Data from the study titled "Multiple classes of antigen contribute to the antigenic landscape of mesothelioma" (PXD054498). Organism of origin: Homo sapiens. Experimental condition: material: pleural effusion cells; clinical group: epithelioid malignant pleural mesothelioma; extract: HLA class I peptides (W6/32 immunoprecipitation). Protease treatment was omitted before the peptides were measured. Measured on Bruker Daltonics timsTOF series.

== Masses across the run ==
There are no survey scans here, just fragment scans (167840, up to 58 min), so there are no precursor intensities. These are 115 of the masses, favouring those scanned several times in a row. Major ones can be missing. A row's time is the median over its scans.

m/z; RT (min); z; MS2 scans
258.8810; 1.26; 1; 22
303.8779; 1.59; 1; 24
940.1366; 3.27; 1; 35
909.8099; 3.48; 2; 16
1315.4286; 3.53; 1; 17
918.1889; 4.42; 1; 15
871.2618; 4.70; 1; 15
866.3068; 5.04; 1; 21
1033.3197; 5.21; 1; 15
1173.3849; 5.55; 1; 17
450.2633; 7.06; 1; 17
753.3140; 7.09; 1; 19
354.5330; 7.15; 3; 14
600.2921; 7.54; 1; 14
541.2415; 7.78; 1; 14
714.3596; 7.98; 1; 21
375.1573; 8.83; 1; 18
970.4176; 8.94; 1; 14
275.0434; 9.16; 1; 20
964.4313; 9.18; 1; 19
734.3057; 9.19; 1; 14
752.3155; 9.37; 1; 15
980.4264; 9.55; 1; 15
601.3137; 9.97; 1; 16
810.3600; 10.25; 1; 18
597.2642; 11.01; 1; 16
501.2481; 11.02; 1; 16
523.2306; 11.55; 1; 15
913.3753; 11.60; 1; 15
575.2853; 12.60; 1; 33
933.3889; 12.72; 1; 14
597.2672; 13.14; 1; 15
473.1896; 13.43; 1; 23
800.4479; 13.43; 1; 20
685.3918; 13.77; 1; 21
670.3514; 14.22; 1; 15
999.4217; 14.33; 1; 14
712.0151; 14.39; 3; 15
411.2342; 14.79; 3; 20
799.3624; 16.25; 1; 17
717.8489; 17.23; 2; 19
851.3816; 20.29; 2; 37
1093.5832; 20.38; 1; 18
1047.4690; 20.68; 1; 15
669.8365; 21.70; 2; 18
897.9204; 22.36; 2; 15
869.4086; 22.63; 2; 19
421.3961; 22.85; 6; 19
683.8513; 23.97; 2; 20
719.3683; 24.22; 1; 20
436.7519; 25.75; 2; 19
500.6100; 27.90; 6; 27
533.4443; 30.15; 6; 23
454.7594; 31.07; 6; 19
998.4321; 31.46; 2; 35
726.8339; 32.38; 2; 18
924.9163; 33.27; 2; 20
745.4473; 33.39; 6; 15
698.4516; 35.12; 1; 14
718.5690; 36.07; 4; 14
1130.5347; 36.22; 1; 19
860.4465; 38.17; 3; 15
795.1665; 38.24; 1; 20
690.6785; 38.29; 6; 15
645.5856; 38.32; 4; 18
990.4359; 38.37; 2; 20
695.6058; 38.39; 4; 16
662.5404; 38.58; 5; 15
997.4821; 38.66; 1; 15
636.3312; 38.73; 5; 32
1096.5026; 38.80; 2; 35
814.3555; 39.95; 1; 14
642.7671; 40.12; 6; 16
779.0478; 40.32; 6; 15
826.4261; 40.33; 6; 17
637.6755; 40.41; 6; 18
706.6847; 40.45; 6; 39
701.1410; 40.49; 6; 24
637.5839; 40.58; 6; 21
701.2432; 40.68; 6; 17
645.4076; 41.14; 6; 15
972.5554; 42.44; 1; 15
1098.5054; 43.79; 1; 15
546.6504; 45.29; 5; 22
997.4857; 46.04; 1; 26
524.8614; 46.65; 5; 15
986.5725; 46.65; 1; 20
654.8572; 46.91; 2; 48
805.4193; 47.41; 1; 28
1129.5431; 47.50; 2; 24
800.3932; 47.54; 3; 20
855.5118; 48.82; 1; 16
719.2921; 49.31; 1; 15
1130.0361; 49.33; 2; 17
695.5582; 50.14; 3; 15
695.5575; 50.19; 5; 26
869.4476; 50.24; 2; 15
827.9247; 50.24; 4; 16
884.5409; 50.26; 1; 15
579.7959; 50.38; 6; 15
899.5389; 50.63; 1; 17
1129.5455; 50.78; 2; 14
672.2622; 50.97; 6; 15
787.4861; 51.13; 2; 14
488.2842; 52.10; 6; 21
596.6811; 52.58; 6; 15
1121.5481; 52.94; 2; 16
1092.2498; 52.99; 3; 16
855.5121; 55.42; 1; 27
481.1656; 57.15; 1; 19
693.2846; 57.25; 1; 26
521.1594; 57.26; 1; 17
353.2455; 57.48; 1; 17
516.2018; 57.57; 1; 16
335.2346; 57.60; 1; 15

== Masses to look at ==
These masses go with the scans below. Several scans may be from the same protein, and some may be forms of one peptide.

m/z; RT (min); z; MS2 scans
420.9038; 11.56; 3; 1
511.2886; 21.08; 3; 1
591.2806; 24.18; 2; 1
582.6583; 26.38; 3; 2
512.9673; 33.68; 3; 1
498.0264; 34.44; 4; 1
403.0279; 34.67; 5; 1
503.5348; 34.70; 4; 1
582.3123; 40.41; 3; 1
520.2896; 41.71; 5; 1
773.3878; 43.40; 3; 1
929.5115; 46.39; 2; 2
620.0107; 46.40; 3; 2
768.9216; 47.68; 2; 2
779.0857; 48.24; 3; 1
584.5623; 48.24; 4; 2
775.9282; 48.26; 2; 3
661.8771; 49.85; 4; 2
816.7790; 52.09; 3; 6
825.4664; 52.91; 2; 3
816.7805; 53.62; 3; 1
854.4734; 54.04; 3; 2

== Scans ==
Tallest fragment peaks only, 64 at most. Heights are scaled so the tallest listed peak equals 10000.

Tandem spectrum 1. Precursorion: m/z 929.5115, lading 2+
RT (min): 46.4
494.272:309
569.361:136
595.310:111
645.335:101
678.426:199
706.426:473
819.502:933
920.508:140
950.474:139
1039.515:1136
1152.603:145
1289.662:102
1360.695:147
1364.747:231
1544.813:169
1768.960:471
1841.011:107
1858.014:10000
First choice: LVTLAAHLPAEFTPAVHA (confidence 90%)
Fragment assignments:
y5 494.272
b6 569.361
y6 595.310
y12^2 645.335
a7 678.426
b7 706.426
b8 819.502
precursor-18^2 920.508
y10 1039.515
y11 1152.603
y12 1289.662
y13 1360.695
b13 1364.747
y15 1544.813
b17 1768.960
precursor 1858.014

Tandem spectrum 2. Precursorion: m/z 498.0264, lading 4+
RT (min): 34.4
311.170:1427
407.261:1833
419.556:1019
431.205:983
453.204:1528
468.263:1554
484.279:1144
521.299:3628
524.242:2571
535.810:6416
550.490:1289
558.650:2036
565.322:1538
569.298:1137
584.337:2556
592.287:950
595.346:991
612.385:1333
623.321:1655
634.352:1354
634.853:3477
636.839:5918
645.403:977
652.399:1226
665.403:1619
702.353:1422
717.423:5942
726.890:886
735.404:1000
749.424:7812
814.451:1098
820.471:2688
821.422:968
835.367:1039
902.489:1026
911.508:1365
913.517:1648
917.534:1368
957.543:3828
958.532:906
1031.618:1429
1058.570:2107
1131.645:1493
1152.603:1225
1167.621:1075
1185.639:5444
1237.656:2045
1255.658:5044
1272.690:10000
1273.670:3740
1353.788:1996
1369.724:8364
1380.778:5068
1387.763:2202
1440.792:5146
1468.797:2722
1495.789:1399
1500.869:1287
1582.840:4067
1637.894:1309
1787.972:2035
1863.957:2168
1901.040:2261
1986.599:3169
First choice: SDLHAHKLRVDPVNFKL (confidence 99%)
Fragment assignments:
PVN internal 311.170
y3 407.261
b4 453.204
LRVD internal 484.279
y4 521.299
b5 524.242
y9-17^2 535.810
y14^3 558.650
b11^2 636.839
y6 717.423
y7-18 814.451
b8 902.489
y8-18 913.517
b9 1058.570
b11-17 1255.658
b11 1272.690
b12 1369.724
a13 1440.792
b13 1468.797
b14 1582.840

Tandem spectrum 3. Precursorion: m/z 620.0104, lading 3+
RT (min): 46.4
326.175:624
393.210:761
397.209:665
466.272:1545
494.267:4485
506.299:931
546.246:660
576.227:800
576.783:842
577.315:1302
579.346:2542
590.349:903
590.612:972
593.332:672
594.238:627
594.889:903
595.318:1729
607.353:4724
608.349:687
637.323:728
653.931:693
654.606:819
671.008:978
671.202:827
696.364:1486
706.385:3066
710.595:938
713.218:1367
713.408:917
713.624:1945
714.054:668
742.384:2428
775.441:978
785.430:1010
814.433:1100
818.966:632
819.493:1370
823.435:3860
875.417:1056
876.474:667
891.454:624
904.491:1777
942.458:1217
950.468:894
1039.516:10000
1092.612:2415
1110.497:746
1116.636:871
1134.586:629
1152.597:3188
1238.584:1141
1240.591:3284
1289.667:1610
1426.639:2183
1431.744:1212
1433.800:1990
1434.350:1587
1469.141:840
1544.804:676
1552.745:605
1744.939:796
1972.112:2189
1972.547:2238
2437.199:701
The same neutral mass as scan 1, at another charge and at about the same time. Shared peaks include that scan's b8, y5, y6, y10, y11, y12 and y15.
First choice: LVTLAAHLPAEFTPAVHA (confidence 99%)
Fragment assignments:
y3 326.175
y4 397.209
y5 494.267
PAEFT internal 546.246
y6-18 577.315
y6 595.318
y7 742.384
y16-18^2 814.433
b8 819.493
y16^2 823.435
y9 942.458
y10 1039.516
b11 1116.636
y11-18 1134.586
y11 1152.597
y12 1289.667
y14 1431.744
y15 1544.804
y17 1744.939

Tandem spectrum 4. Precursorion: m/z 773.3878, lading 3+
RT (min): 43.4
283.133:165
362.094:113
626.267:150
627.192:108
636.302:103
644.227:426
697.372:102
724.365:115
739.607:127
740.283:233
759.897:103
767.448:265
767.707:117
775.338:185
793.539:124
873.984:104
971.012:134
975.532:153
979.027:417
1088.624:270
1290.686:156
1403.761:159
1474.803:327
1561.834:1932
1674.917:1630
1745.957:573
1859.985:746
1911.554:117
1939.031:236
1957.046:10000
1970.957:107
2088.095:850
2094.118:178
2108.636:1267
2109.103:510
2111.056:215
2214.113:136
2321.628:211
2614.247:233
First choice: DDMPNALSALSDLHAHKLRVD (confidence 99%)
Fragment assignments:
PNA internal 283.133
b3 362.094
b6 644.227
b7-17 740.283
y6 767.448
precursor-17^3 767.707
y8 975.532
y18^2 979.027
y9 1088.624
y11 1290.686
y12 1403.761
y13 1474.803
y14 1561.834
y15 1674.917
y16 1745.957
y17 1859.985
y18-18 1939.031
y18 1957.046
y19 2088.095

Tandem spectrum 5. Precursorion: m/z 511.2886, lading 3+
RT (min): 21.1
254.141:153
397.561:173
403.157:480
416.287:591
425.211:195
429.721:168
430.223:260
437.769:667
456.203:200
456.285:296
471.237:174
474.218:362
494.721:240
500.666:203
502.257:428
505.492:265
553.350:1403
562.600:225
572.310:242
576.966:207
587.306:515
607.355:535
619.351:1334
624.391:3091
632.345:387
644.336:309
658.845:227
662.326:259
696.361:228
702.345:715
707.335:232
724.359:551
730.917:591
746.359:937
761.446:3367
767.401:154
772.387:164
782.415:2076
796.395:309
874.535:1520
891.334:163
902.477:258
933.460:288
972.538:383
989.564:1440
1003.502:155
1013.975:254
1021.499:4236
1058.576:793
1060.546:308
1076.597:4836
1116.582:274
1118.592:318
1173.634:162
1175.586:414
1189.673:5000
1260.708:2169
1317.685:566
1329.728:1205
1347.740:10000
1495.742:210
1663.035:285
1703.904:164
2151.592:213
First choice: ALSALSDLHAHKLR (confidence 99%)
Fragment assignments:
y3 416.287
y7^2 437.769
b5 456.285
y4 553.350
y5-17 607.355
y5 624.391
y13^2 730.917
y6 761.446
y7 874.535
y8-17 972.538
y8 989.564
y9-18 1058.576
y9 1076.597
b11 1116.582
y10 1189.673
y11 1260.708
y12-18 1329.728
y12 1347.740

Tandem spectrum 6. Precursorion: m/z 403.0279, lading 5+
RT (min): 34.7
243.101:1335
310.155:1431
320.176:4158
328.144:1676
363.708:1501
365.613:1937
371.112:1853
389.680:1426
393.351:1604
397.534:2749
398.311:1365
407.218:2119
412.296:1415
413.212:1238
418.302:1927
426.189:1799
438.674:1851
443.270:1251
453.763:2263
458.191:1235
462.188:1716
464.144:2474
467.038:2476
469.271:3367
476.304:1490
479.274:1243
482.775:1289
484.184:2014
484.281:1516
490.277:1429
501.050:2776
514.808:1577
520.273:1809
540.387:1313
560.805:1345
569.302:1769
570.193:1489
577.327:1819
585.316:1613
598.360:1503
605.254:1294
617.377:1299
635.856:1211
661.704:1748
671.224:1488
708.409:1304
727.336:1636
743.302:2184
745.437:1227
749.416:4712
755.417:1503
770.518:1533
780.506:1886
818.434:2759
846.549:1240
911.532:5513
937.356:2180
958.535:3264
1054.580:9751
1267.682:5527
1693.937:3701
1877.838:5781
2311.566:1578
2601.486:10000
First choice: HAHKLRVDPVNFKLLSH (confidence 90%)
Fragment assignments:
y2 243.101
b3-18 328.144
b6-17^2 363.708
y4 469.271
b8^2 479.274
b10^2 577.327
y10^2 585.316
b9 1054.580
b11 1267.682

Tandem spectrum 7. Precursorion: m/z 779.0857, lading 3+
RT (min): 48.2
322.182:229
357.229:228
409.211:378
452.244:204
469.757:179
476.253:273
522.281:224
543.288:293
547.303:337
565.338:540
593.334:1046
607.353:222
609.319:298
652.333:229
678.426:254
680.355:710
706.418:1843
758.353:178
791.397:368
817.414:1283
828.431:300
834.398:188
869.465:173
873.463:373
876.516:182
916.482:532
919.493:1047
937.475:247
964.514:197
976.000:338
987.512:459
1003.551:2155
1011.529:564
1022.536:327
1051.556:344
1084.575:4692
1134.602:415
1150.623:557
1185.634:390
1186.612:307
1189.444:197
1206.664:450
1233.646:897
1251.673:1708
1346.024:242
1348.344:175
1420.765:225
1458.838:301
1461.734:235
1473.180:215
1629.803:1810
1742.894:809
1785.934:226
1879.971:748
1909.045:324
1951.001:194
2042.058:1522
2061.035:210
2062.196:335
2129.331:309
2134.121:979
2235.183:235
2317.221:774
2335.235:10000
First choice: VTLAAHLPAEFTPAVHASLDKF (confidence 99%)
Fragment assignments:
AHL internal 322.182
y3 409.211
PAVHA internal 476.253
y4 522.281
a6 565.338
b6 593.334
y5 609.319
a7 678.426
y6 680.355
b7 706.418
y14-17^2 758.353
y7 817.414
b16^2 828.431
y8 916.482
y18^2 976.000
y9 987.512
b10 1003.551
y19^2 1011.529
y10 1084.575
b11 1150.623
y11 1185.634
b12-18 1233.646
b12 1251.673
y13 1461.734
y15 1629.803
y16 1742.894
y17 1879.971
b19-18 1909.045
y18 1951.001
b20 2042.058
precursor 2335.235

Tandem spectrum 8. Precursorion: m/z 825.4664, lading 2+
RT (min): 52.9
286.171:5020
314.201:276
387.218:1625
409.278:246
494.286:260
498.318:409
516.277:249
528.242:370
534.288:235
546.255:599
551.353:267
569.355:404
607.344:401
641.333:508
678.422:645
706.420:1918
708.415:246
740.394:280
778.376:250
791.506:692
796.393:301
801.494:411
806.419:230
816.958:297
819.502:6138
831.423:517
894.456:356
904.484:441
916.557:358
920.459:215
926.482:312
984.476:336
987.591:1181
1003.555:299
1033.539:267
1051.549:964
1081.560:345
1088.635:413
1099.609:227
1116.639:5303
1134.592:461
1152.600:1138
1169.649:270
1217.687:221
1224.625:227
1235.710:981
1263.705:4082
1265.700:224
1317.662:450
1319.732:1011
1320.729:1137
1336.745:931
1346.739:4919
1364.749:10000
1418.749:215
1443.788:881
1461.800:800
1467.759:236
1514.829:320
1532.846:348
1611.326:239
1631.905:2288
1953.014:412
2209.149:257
Compared with scan 1, the neutral mass is about 208.09 Da lighter. Recurring here: scan 1's b6, b7, b8 and b13. Moved by the same mass: scan 1's y6 to 387.218 (y4 here), y10 to 831.423 (y8 here), y12 to 1081.560 (y10 here), y13 to 1152.600 (y11 here), y15 to 1336.745 (y13 here).
First choice: LVTLAAHLPAEFTPAV (confidence 99%)
Fragment assignments:
y3 286.171
b3 314.201
y4 387.218
b4-18 409.278
b10^2 494.286
b5 498.318
y5-18 516.277
y5 534.288
PAEFT internal 546.255
b6-18 551.353
b6 569.355
a7 678.422
b7 706.420
a8 791.506
b8-18 801.494
precursor-17^2 816.958
b8 819.502
y8 831.423
b9 916.557
y9-18 926.482
b10 987.591
y10 1081.560
a11 1088.635
b11 1116.639
y11-18 1134.592
y11 1152.600
a12 1235.710
b12 1263.705
y13 1336.745
b13-18 1346.739
b13 1364.749
b14-18 1443.788
b14 1461.800
b15-18 1514.829
b15 1532.846

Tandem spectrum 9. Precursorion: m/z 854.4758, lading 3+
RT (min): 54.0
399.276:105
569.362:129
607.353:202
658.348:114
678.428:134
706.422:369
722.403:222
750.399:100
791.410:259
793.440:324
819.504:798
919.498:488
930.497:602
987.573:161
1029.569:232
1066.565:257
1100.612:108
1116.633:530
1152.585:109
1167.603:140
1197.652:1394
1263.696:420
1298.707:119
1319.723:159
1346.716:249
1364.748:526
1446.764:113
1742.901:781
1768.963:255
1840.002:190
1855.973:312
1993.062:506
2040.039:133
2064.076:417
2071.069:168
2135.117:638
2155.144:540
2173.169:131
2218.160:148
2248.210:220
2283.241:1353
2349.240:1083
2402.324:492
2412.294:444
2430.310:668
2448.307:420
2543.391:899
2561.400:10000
Relative to scan 3, the neutral mass is about 703.40 Da heavier. Recurring here: that scan's b8 and b11. Shifted by that mass: that scan's y3 to 1029.569 (y9 here), y4 to 1100.612 (y10 here), y5 to 1197.652 (y11 here), y6 to 1298.707 (y12 here), y10 to 1742.901 (y16 here).
First choice: LVTLAAHLPAEFTPAVHASLDKFL (confidence 99%)
Fragment assignments:
b6 569.362
a7 678.428
b7 706.422
y6 722.403
y7 793.440
b8 819.504
y17-18^2 919.498
y8 930.497
y9 1029.569
y10 1100.612
b11 1116.633
y11 1197.652
b12 1263.696
y12 1298.707
b13 1364.748
y16 1742.901
b17 1768.963
b18 1840.002
y17 1855.973
y18 1993.062
y19 2064.076
y20 2135.117
b21 2155.144
y21 2248.210
b22 2283.241
y22 2349.240
a23 2402.324
b23-18 2412.294
b23 2430.310
y23 2448.307
precursor 2561.400

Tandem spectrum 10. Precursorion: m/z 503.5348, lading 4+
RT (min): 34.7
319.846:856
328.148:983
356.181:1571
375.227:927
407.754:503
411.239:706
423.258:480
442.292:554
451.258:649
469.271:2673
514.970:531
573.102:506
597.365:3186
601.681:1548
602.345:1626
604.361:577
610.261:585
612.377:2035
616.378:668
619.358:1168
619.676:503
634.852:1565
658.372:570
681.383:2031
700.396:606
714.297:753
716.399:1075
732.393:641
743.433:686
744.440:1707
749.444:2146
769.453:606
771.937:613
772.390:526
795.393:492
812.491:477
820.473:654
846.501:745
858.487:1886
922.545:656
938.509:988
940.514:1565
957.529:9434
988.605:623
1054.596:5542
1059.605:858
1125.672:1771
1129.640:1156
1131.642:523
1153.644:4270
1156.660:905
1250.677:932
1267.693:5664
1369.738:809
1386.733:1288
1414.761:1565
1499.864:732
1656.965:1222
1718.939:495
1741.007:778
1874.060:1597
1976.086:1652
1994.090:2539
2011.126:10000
The same neutral mass as scan 6, at another charge and at about the same time. Shared peaks include scan 6's b9, b11 and y4.
First choice: HAHKLRVDPVNFKLLSH (confidence 99%)
Fragment assignments:
b8^3 319.846
b3-18 328.148
y3 356.181
y4-18 451.258
y4 469.271
b13^3 514.970
y5 597.365
y15^3 601.681
b16^3 619.358
y11^2 634.852
b6 743.433
y6 744.440
y13^2 769.453
b13^2 771.937
y7 858.487
b8-17 940.514
b8 957.529
b9 1054.596
a10 1125.672
b10 1153.644
b11-17 1250.677
b11 1267.693
b12 1414.761
y16 1874.060
precursor 2011.126

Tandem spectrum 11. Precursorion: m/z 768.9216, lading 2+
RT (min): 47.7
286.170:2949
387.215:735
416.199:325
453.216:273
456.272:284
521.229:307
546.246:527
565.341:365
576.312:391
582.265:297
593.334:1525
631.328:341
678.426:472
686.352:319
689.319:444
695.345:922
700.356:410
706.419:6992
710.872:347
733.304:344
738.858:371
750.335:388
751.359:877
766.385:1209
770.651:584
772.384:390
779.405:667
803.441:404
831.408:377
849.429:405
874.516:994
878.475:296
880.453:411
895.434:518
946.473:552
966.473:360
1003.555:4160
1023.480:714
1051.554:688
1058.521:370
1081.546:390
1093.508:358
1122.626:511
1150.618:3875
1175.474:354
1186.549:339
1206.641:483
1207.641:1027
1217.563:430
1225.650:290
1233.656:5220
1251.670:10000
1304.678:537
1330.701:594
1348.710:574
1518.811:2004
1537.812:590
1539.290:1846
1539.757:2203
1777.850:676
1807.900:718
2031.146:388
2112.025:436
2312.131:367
Compared with scan 8, this peptide measures about 113.09 Da lighter. Shared peaks include scan 8's y3, y4, y8 and y10. Shifted by that mass: that scan's b6 to 456.272 (b5 here), b7 to 593.334 (b6 here), b8 to 706.419 (b7 here), b10 to 874.516 (b9 here), b11 to 1003.555 (b10 here).
First choice: VTLAAHLPAEFTPAV (confidence 99%)
Fragment assignments:
y3 286.170
y4 387.215
b5 456.272
PAEFT internal 546.246
a6 565.341
b6 593.334
a7 678.426
b7 706.419
b8 803.441
y8 831.408
b9 874.516
b10 1003.555
y10 1081.546
a11 1122.626
b11 1150.618
b12-18 1233.656
b12 1251.670
b13-18 1330.701
b13 1348.710

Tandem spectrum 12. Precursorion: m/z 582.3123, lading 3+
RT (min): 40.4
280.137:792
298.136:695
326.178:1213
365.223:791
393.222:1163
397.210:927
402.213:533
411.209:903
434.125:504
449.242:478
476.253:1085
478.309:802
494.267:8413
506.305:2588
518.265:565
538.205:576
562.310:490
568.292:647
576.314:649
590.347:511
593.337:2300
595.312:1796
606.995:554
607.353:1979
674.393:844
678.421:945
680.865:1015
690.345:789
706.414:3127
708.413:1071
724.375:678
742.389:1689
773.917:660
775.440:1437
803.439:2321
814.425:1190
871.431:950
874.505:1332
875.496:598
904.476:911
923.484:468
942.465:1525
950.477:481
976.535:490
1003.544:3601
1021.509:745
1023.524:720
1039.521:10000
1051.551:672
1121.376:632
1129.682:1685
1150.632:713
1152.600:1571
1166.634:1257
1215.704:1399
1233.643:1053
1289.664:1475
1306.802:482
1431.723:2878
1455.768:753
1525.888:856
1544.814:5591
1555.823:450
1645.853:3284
Compared with scan 1, this peptide measures about 113.09 Da lighter. Recurring here: scan 1's y5, y6, y10, y11, y12 and y15. Moved by the same mass: scan 1's b7 to 593.337 (b6 here), b8 to 706.414 (b7 here).
First choice: VTLAAHLPAEFTPAVHA (confidence 99%)
Fragment assignments:
AAH internal 280.137
PAE internal 298.136
y3 326.178
b8-18^2 393.222
y4 397.210
y5 494.267
precursor-18^3 576.314
b6 593.337
y6 595.312
a7 678.421
y13^2 680.865
b7 706.414
y7-18 724.375
y7 742.389
y16-18^2 814.425
y8 871.431
b9 874.505
b9+i 875.496
y9 942.465
b10 1003.544
y10-18 1021.509
y10 1039.521
b11 1150.632
y11 1152.600
b12-18 1233.643
y12 1289.664
y14 1431.723
y15 1544.814
y16 1645.853

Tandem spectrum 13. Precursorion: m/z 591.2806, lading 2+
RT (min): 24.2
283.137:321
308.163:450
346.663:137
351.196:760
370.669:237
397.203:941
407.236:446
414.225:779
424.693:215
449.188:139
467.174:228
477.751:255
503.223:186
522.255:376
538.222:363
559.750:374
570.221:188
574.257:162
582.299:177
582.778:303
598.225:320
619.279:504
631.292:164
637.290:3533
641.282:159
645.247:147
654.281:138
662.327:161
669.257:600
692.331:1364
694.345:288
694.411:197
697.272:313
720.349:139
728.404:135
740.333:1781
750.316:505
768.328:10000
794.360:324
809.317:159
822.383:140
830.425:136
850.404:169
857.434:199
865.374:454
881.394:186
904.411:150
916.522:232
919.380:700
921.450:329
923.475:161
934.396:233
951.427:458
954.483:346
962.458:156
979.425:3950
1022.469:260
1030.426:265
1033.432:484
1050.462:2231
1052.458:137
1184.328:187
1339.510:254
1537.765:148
First choice: VAHVDDMPNAL (confidence 99%)
Fragment assignments:
PNA internal 283.137
b3 308.163
y4-17 397.203
b4 407.236
y4 414.225
b5 522.255
precursor-17^2 582.778
b6-18 619.279
b6 637.290
a7 740.333
b7-18 750.316
b7 768.328
b8 865.374
a9 951.427
b9 979.425
a10 1022.469
b10-17 1033.432
b10 1050.462

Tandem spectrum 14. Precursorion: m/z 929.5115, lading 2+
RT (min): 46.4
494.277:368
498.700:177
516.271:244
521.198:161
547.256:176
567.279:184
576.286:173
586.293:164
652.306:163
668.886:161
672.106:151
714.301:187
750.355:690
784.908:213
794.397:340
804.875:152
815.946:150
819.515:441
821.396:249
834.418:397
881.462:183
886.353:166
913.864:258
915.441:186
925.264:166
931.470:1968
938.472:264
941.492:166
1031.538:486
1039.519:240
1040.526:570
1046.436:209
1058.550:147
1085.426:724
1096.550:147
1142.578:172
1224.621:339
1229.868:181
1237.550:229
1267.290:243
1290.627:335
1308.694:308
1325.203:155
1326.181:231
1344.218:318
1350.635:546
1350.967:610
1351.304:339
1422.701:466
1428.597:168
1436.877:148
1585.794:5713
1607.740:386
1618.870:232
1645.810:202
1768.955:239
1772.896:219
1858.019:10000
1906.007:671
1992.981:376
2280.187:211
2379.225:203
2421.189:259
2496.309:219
Same precursor as scan 1 and at about the same time. Recurring here: scan 1's b8, b17, y5 and y10.
First choice: LVTLAAHLPAEFTPAVHA (confidence 60%); alternatively VVFGGFM[Oxidation]VVSAIGIFLVS (confidence 10%)
Fragment assignments, taking the likeliest candidate:
y5 494.277
b8 819.515
y10 1039.519
y16 1645.810
b17 1768.955
precursor 1858.019

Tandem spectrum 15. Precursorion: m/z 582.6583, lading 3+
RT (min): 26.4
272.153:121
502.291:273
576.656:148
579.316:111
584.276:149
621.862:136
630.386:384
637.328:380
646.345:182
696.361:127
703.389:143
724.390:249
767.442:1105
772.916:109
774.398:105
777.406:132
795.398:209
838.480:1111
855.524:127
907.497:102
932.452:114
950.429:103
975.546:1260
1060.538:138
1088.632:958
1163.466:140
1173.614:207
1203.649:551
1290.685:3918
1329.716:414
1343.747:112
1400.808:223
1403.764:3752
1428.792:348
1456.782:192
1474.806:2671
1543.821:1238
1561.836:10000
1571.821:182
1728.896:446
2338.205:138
Against scan 5, the neutral mass is about 214.11 Da heavier. Moved by the same mass: scan 5's y3 to 630.386 (y5 here), y4 to 767.442 (y6 here), y6 to 975.546 (y8 here), y7 to 1088.632 (y9 here), y8 to 1203.649 (y10 here).
First choice: ALSALSDLHAHKLRVD (confidence 99%)
Fragment assignments:
b3 272.153
y4 502.291
precursor-18^3 576.656
y5 630.386
y11-17^2 637.328
y6 767.442
y14-17^2 772.916
y7 838.480
y8 975.546
y9 1088.632
y10 1203.649
y11 1290.685
y12 1403.764
y13-18 1456.782
y13 1474.806
y14-18 1543.821
y14 1561.836

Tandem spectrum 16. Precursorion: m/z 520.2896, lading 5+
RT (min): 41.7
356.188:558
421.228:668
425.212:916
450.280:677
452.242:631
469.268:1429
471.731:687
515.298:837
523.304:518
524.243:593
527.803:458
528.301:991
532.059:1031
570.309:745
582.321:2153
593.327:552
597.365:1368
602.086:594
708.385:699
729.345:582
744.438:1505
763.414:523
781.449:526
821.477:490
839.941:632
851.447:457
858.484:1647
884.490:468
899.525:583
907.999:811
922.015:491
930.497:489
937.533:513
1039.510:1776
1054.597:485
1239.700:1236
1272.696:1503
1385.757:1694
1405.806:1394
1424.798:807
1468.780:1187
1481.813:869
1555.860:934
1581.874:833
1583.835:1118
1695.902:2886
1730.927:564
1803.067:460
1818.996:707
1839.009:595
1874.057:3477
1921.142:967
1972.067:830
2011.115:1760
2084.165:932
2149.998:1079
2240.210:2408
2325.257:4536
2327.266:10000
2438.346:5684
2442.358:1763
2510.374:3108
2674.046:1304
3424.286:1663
Compared with scan 10, the neutral mass is about 586.30 Da heavier. Shared peaks include scan 10's y3, y4, y5, y6, y7 and y16.
First choice: SALSDLHAHKLRVDPVNFKLLSH (confidence 99%)
Fragment assignments:
y3 356.188
y7-17^2 421.228
AHKL internal 450.280
y4 469.268
y9^2 527.803
y5 597.365
y6 744.438
b14-18^2 763.414
y7 858.484
y16^2 937.533
y9 1054.597
y12 1424.798
y15 1803.067
y16 1874.057
y17 2011.115
b22 2442.358
y22 2510.374

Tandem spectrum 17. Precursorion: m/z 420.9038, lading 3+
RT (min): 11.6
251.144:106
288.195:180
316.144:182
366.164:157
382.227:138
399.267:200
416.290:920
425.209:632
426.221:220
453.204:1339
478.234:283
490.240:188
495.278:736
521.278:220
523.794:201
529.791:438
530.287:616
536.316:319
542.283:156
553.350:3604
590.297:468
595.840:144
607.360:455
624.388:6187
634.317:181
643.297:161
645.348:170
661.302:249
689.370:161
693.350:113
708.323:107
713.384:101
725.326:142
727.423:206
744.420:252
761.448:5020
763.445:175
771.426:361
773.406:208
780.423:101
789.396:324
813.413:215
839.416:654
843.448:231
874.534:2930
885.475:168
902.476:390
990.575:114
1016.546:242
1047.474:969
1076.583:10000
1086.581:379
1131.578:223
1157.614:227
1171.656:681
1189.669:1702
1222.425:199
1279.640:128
Against scan 5, the neutral mass is about 271.15 Da lighter. Recurring here: scan 5's y3, y4, y5, y6, y7, y9 and y10.
First choice: ALSDLHAHKLR (confidence 99%)
Fragment assignments:
LH internal 251.144
y2 288.195
LSD internal 316.144
y3-17 399.267
y3 416.290
SDLH internal 453.204
y8^2 495.278
y9-18^2 529.791
y9-17^2 530.287
y4-17 536.316
y4 553.350
y5-17 607.360
y5 624.388
y6-17 744.420
y6 761.448
y7 874.534
y9 1076.583
b10 1086.581
y10-18 1171.656
y10 1189.669

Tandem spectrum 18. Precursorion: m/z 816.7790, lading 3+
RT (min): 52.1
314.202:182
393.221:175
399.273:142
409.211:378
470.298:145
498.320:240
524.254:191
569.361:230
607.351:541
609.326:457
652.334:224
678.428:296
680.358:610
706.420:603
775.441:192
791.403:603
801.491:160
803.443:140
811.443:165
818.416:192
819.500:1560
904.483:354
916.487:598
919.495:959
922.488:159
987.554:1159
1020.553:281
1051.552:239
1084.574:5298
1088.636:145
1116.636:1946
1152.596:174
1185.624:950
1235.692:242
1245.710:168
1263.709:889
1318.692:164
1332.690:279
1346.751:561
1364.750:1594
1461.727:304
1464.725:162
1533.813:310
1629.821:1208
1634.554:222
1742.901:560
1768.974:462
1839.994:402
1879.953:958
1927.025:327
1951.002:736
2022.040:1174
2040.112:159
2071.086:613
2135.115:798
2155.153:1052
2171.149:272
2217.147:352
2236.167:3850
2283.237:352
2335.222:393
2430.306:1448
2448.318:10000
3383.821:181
Against scan 7, this peptide measures about 113.08 Da heavier. Recurring here: that scan's y8, y10, y11, y13, y15, y16, y17 and y18. Shifted by that mass: scan 7's b6 to 706.420 (b7 here), b7 to 819.500 (b8 here), b10 to 1116.636 (b11 here), b11 to 1263.709 (b12 here), b12 to 1364.750 (b13 here).
First choice: LVTLAAHLPAEFTPAVHASLDKF (confidence 99%)
Fragment assignments:
b3 314.202
LAAH internal 393.221
y3 409.211
b5 498.320
b6 569.361
y5 609.326
a7 678.428
y6 680.358
b7 706.420
b8-18 801.491
b8 819.500
y8 916.487
b20^2 1020.553
y10 1084.574
a11 1088.636
b11 1116.636
y11 1185.624
a12 1235.692
b12-18 1245.710
b12 1263.709
y12 1332.690
b13-18 1346.751
b13 1364.750
y13 1461.727
y15 1629.821
y16 1742.901
b17 1768.974
b18 1839.994
y17 1879.953
b19 1927.025
y18 1951.002
y19 2022.040
b20 2040.112
y20 2135.115
b21 2155.153
y21 2236.167
b22 2283.237
y22 2335.222
precursor 2448.318

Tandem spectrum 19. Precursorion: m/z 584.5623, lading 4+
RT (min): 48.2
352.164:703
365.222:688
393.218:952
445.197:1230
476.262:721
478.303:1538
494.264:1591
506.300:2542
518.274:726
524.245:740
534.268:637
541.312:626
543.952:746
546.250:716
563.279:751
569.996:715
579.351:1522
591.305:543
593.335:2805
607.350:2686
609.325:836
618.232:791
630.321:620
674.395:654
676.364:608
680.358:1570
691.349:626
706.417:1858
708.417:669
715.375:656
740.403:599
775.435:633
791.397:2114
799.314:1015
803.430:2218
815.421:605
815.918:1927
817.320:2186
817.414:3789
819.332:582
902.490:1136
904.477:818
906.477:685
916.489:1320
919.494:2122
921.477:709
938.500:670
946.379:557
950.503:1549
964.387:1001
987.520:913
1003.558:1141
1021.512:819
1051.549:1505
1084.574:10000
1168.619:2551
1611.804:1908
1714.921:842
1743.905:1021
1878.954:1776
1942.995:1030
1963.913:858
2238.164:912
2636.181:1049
The same neutral mass as scan 7, in a different charge state and at about the same time. Shared peaks include that scan's b7, b10, y5, y6, y7, y8, y9 and y10.
First choice: VTLAAHLPAEFTPAVHASLDKF (confidence 90%)
Fragment assignments:
LAAH internal 393.218
PAVHA internal 476.262
y9^2 494.264
y10-17^2 534.268
y15^3 543.952
PAEFT internal 546.250
y5-18 591.305
b6 593.335
y5 609.325
y6 680.358
b7 706.417
y15^2 815.421
y7 817.414
y8 916.489
y9 987.520
b10 1003.558
b20^2 1021.512
y10 1084.574
y11-17 1168.619
y15-18 1611.804

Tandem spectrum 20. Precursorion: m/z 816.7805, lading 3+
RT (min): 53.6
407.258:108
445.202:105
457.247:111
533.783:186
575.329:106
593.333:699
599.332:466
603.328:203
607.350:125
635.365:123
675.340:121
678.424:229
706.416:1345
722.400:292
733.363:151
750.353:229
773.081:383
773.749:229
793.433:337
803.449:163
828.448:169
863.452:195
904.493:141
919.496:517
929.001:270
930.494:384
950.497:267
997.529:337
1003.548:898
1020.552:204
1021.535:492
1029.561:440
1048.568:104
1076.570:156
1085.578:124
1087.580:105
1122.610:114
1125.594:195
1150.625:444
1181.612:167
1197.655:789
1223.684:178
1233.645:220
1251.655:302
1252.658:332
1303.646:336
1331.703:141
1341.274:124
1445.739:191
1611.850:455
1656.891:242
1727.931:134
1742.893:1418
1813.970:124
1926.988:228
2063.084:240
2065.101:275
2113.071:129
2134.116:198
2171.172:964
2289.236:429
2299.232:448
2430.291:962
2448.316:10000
Against scan 7, the neutral mass is about 113.08 Da heavier. Recurring here: that scan's b6, b7, b10, b11, b12 and b16^2. Shifted by that mass: that scan's y4 to 635.365 (y5 here), y5 to 722.400 (y6 here), y6 to 793.433 (y7 here), y7 to 930.494 (y8 here), y8 to 1029.561 (y9 here).
First choice: VTLAAHLPAEFTPAVHASLDKFL (confidence 99%)
Fragment assignments:
y3 407.258
PAEF internal 445.202
y8-17^2 457.247
b6-18 575.329
b6 593.333
y11^2 599.332
y5 635.365
a7 678.424
b7 706.416
y6 722.400
y7 793.433
b8 803.449
b16^2 828.448
y16-17^2 863.452
y17-18^2 919.496
y8 930.494
b10 1003.548
b20^2 1021.535
y9 1029.561
b21-18^2 1076.570
b21^2 1085.578
a11 1122.610
b11 1150.625
y11 1197.655
b12-18 1233.645
b12 1251.655
b12+i 1252.658
y13 1445.739
y16 1742.893
b18 1813.970
b19 1926.988
b22-18 2299.232
precursor 2448.316

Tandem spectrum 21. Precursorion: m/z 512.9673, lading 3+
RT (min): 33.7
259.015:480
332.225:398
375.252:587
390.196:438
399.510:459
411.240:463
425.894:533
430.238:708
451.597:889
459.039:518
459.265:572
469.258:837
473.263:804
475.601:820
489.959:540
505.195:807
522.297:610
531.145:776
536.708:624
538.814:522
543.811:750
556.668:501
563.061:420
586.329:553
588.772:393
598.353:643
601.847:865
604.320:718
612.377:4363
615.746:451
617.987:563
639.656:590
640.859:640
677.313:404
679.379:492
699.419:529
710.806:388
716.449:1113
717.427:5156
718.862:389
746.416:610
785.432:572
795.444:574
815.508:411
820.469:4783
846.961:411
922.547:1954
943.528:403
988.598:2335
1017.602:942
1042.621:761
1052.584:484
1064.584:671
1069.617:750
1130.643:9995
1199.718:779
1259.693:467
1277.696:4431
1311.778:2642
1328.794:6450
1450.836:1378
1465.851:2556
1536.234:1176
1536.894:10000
First choice: AHKLRVDPVNFKL (confidence 95%)
Fragment assignments:
b8^2 459.265
PVNFK internal 586.329
y6 717.427
b7 820.469
y9-18 1069.617
b10 1130.643
b11-18 1259.693
b11 1277.696
y11-17 1311.778
y11 1328.794
y12 1465.851
precursor 1536.894

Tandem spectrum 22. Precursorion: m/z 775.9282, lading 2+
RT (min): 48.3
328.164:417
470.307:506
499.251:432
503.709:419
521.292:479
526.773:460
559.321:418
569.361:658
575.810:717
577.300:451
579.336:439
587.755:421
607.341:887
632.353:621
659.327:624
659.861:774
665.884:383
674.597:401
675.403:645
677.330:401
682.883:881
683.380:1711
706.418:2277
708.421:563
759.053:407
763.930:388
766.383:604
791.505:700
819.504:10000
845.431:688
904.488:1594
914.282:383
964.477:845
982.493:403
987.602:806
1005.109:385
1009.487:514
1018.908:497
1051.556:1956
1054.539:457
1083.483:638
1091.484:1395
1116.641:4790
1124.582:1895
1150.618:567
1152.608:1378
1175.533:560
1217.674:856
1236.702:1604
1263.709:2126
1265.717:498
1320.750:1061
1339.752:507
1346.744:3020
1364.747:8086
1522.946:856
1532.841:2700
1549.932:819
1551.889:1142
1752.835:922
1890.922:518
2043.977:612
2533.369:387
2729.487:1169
Relative to scan 8, the neutral mass is about 99.08 Da lighter. Recurring here: scan 8's b6, b7, b8, b10, b11, b12 and b13. Moved by the same mass: scan 8's y10 to 982.493 (y9 here).
First choice: LVTLAAHLPAEFTPA (confidence 99%)
Fragment assignments:
b6 569.361
b12^2 632.353
b13^2 682.883
b7 706.418
a8 791.505
b8 819.504
y8 845.431
y9-18 964.477
y9 982.493
b10 987.602
b11 1116.641
y11 1124.582
b12 1263.709
b13-18 1346.744
b13 1364.747

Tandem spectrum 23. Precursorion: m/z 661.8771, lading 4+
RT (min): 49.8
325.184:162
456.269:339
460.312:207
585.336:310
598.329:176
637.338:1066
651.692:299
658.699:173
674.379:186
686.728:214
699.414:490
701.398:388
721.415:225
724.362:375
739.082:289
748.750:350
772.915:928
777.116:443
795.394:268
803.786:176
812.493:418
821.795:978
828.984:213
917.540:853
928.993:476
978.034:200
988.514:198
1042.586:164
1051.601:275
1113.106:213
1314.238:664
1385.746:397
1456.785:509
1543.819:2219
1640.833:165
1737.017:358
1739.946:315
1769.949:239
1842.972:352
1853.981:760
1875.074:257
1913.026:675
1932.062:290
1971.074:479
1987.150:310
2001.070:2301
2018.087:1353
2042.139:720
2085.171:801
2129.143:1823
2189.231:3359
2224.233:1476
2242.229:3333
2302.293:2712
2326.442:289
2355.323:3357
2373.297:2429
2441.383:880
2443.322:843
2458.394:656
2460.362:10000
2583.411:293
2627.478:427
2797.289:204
Compared with scan 15, this peptide measures about 898.53 Da heavier. Moved by the same mass: scan 15's y7 to 1737.017 (y15 here), y9 to 1987.150 (y17 here), y11 to 2189.231 (y19 here), y12 to 2302.293 (y20 here), y13 to 2373.297 (y21 here).
First choice: ALSALSDLHAHKLRVDPVNFKLLS (confidence 90%)
Fragment assignments:
b4-18 325.184
y4 460.312
PVNFKL internal 699.414
y18^3 701.398
y6 721.415
y8 917.540
y18-18^2 1042.586
y18^2 1051.601
y15 1737.017
y17 1987.150
y18-17 2085.171
y19 2189.231
y20 2302.293
y21-18 2355.323
y21 2373.297
y22-17 2443.322
y22 2460.362

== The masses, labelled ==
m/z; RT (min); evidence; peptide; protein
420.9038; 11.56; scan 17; ALSDLHAHKLR; HBA1 (or a close relative)
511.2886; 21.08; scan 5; ALSALSDLHAHKLR; HBA1 (or a close relative)
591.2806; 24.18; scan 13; VAHVDDMPNAL; HBA1 (or a close relative)
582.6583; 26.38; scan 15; ALSALSDLHAHKLRVD; HBA1 (or a close relative)
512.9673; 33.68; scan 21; AHKLRVDPVNFKL; HBA1 (or a close relative)
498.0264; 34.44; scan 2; SDLHAHKLRVDPVNFKL; HBA1 (or a close relative)
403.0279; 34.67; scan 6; HAHKLRVDPVNFKLLSH; HBA1 (or a close relative)
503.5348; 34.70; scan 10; HAHKLRVDPVNFKLLSH; HBA1 (or a close relative)
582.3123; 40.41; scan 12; VTLAAHLPAEFTPAVHA; HBA1 (or a close relative)
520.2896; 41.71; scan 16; SALSDLHAHKLRVDPVNFKLLSH; HBA1 (or a close relative)
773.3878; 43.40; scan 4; DDMPNALSALSDLHAHKLRVD; HBA1 (or a close relative)
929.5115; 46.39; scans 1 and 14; LVTLAAHLPAEFTPAVHA; HBA1 (or a close relative)
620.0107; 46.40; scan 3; LVTLAAHLPAEFTPAVHA; HBA1 (or a close relative)
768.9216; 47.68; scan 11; VTLAAHLPAEFTPAV; HBA1 (or a close relative)
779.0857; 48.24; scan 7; VTLAAHLPAEFTPAVHASLDKF; HBA1 (or a close relative)
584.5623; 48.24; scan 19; VTLAAHLPAEFTPAVHASLDKF; HBA1 (or a close relative)
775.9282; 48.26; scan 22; LVTLAAHLPAEFTPA; HBA1 (or a close relative)
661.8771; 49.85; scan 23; ALSALSDLHAHKLRVDPVNFKLLS; HBA1 (or a close relative)
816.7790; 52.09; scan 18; LVTLAAHLPAEFTPAVHASLDKF; HBA1 (or a close relative)
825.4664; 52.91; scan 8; LVTLAAHLPAEFTPAV; HBA1 (or a close relative)
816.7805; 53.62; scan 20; VTLAAHLPAEFTPAVHASLDKFL; HBA1 (or a close relative)
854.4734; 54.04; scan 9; LVTLAAHLPAEFTPAVHASLDKFL; HBA1 (or a close relative)

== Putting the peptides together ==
- Scans 1, 2, 3, 4, 5, 6, 7, 8, 9, 10, 11, 12, 13, 15, 16, 17, 18, 19, 20, 21, 22 and 23: 19 peptides of Hemoglobin subunit alpha (HBA1, P69905). These scans cover residues 71-104 and 107-130 of its 142 residues. Scan 14 may belong here too.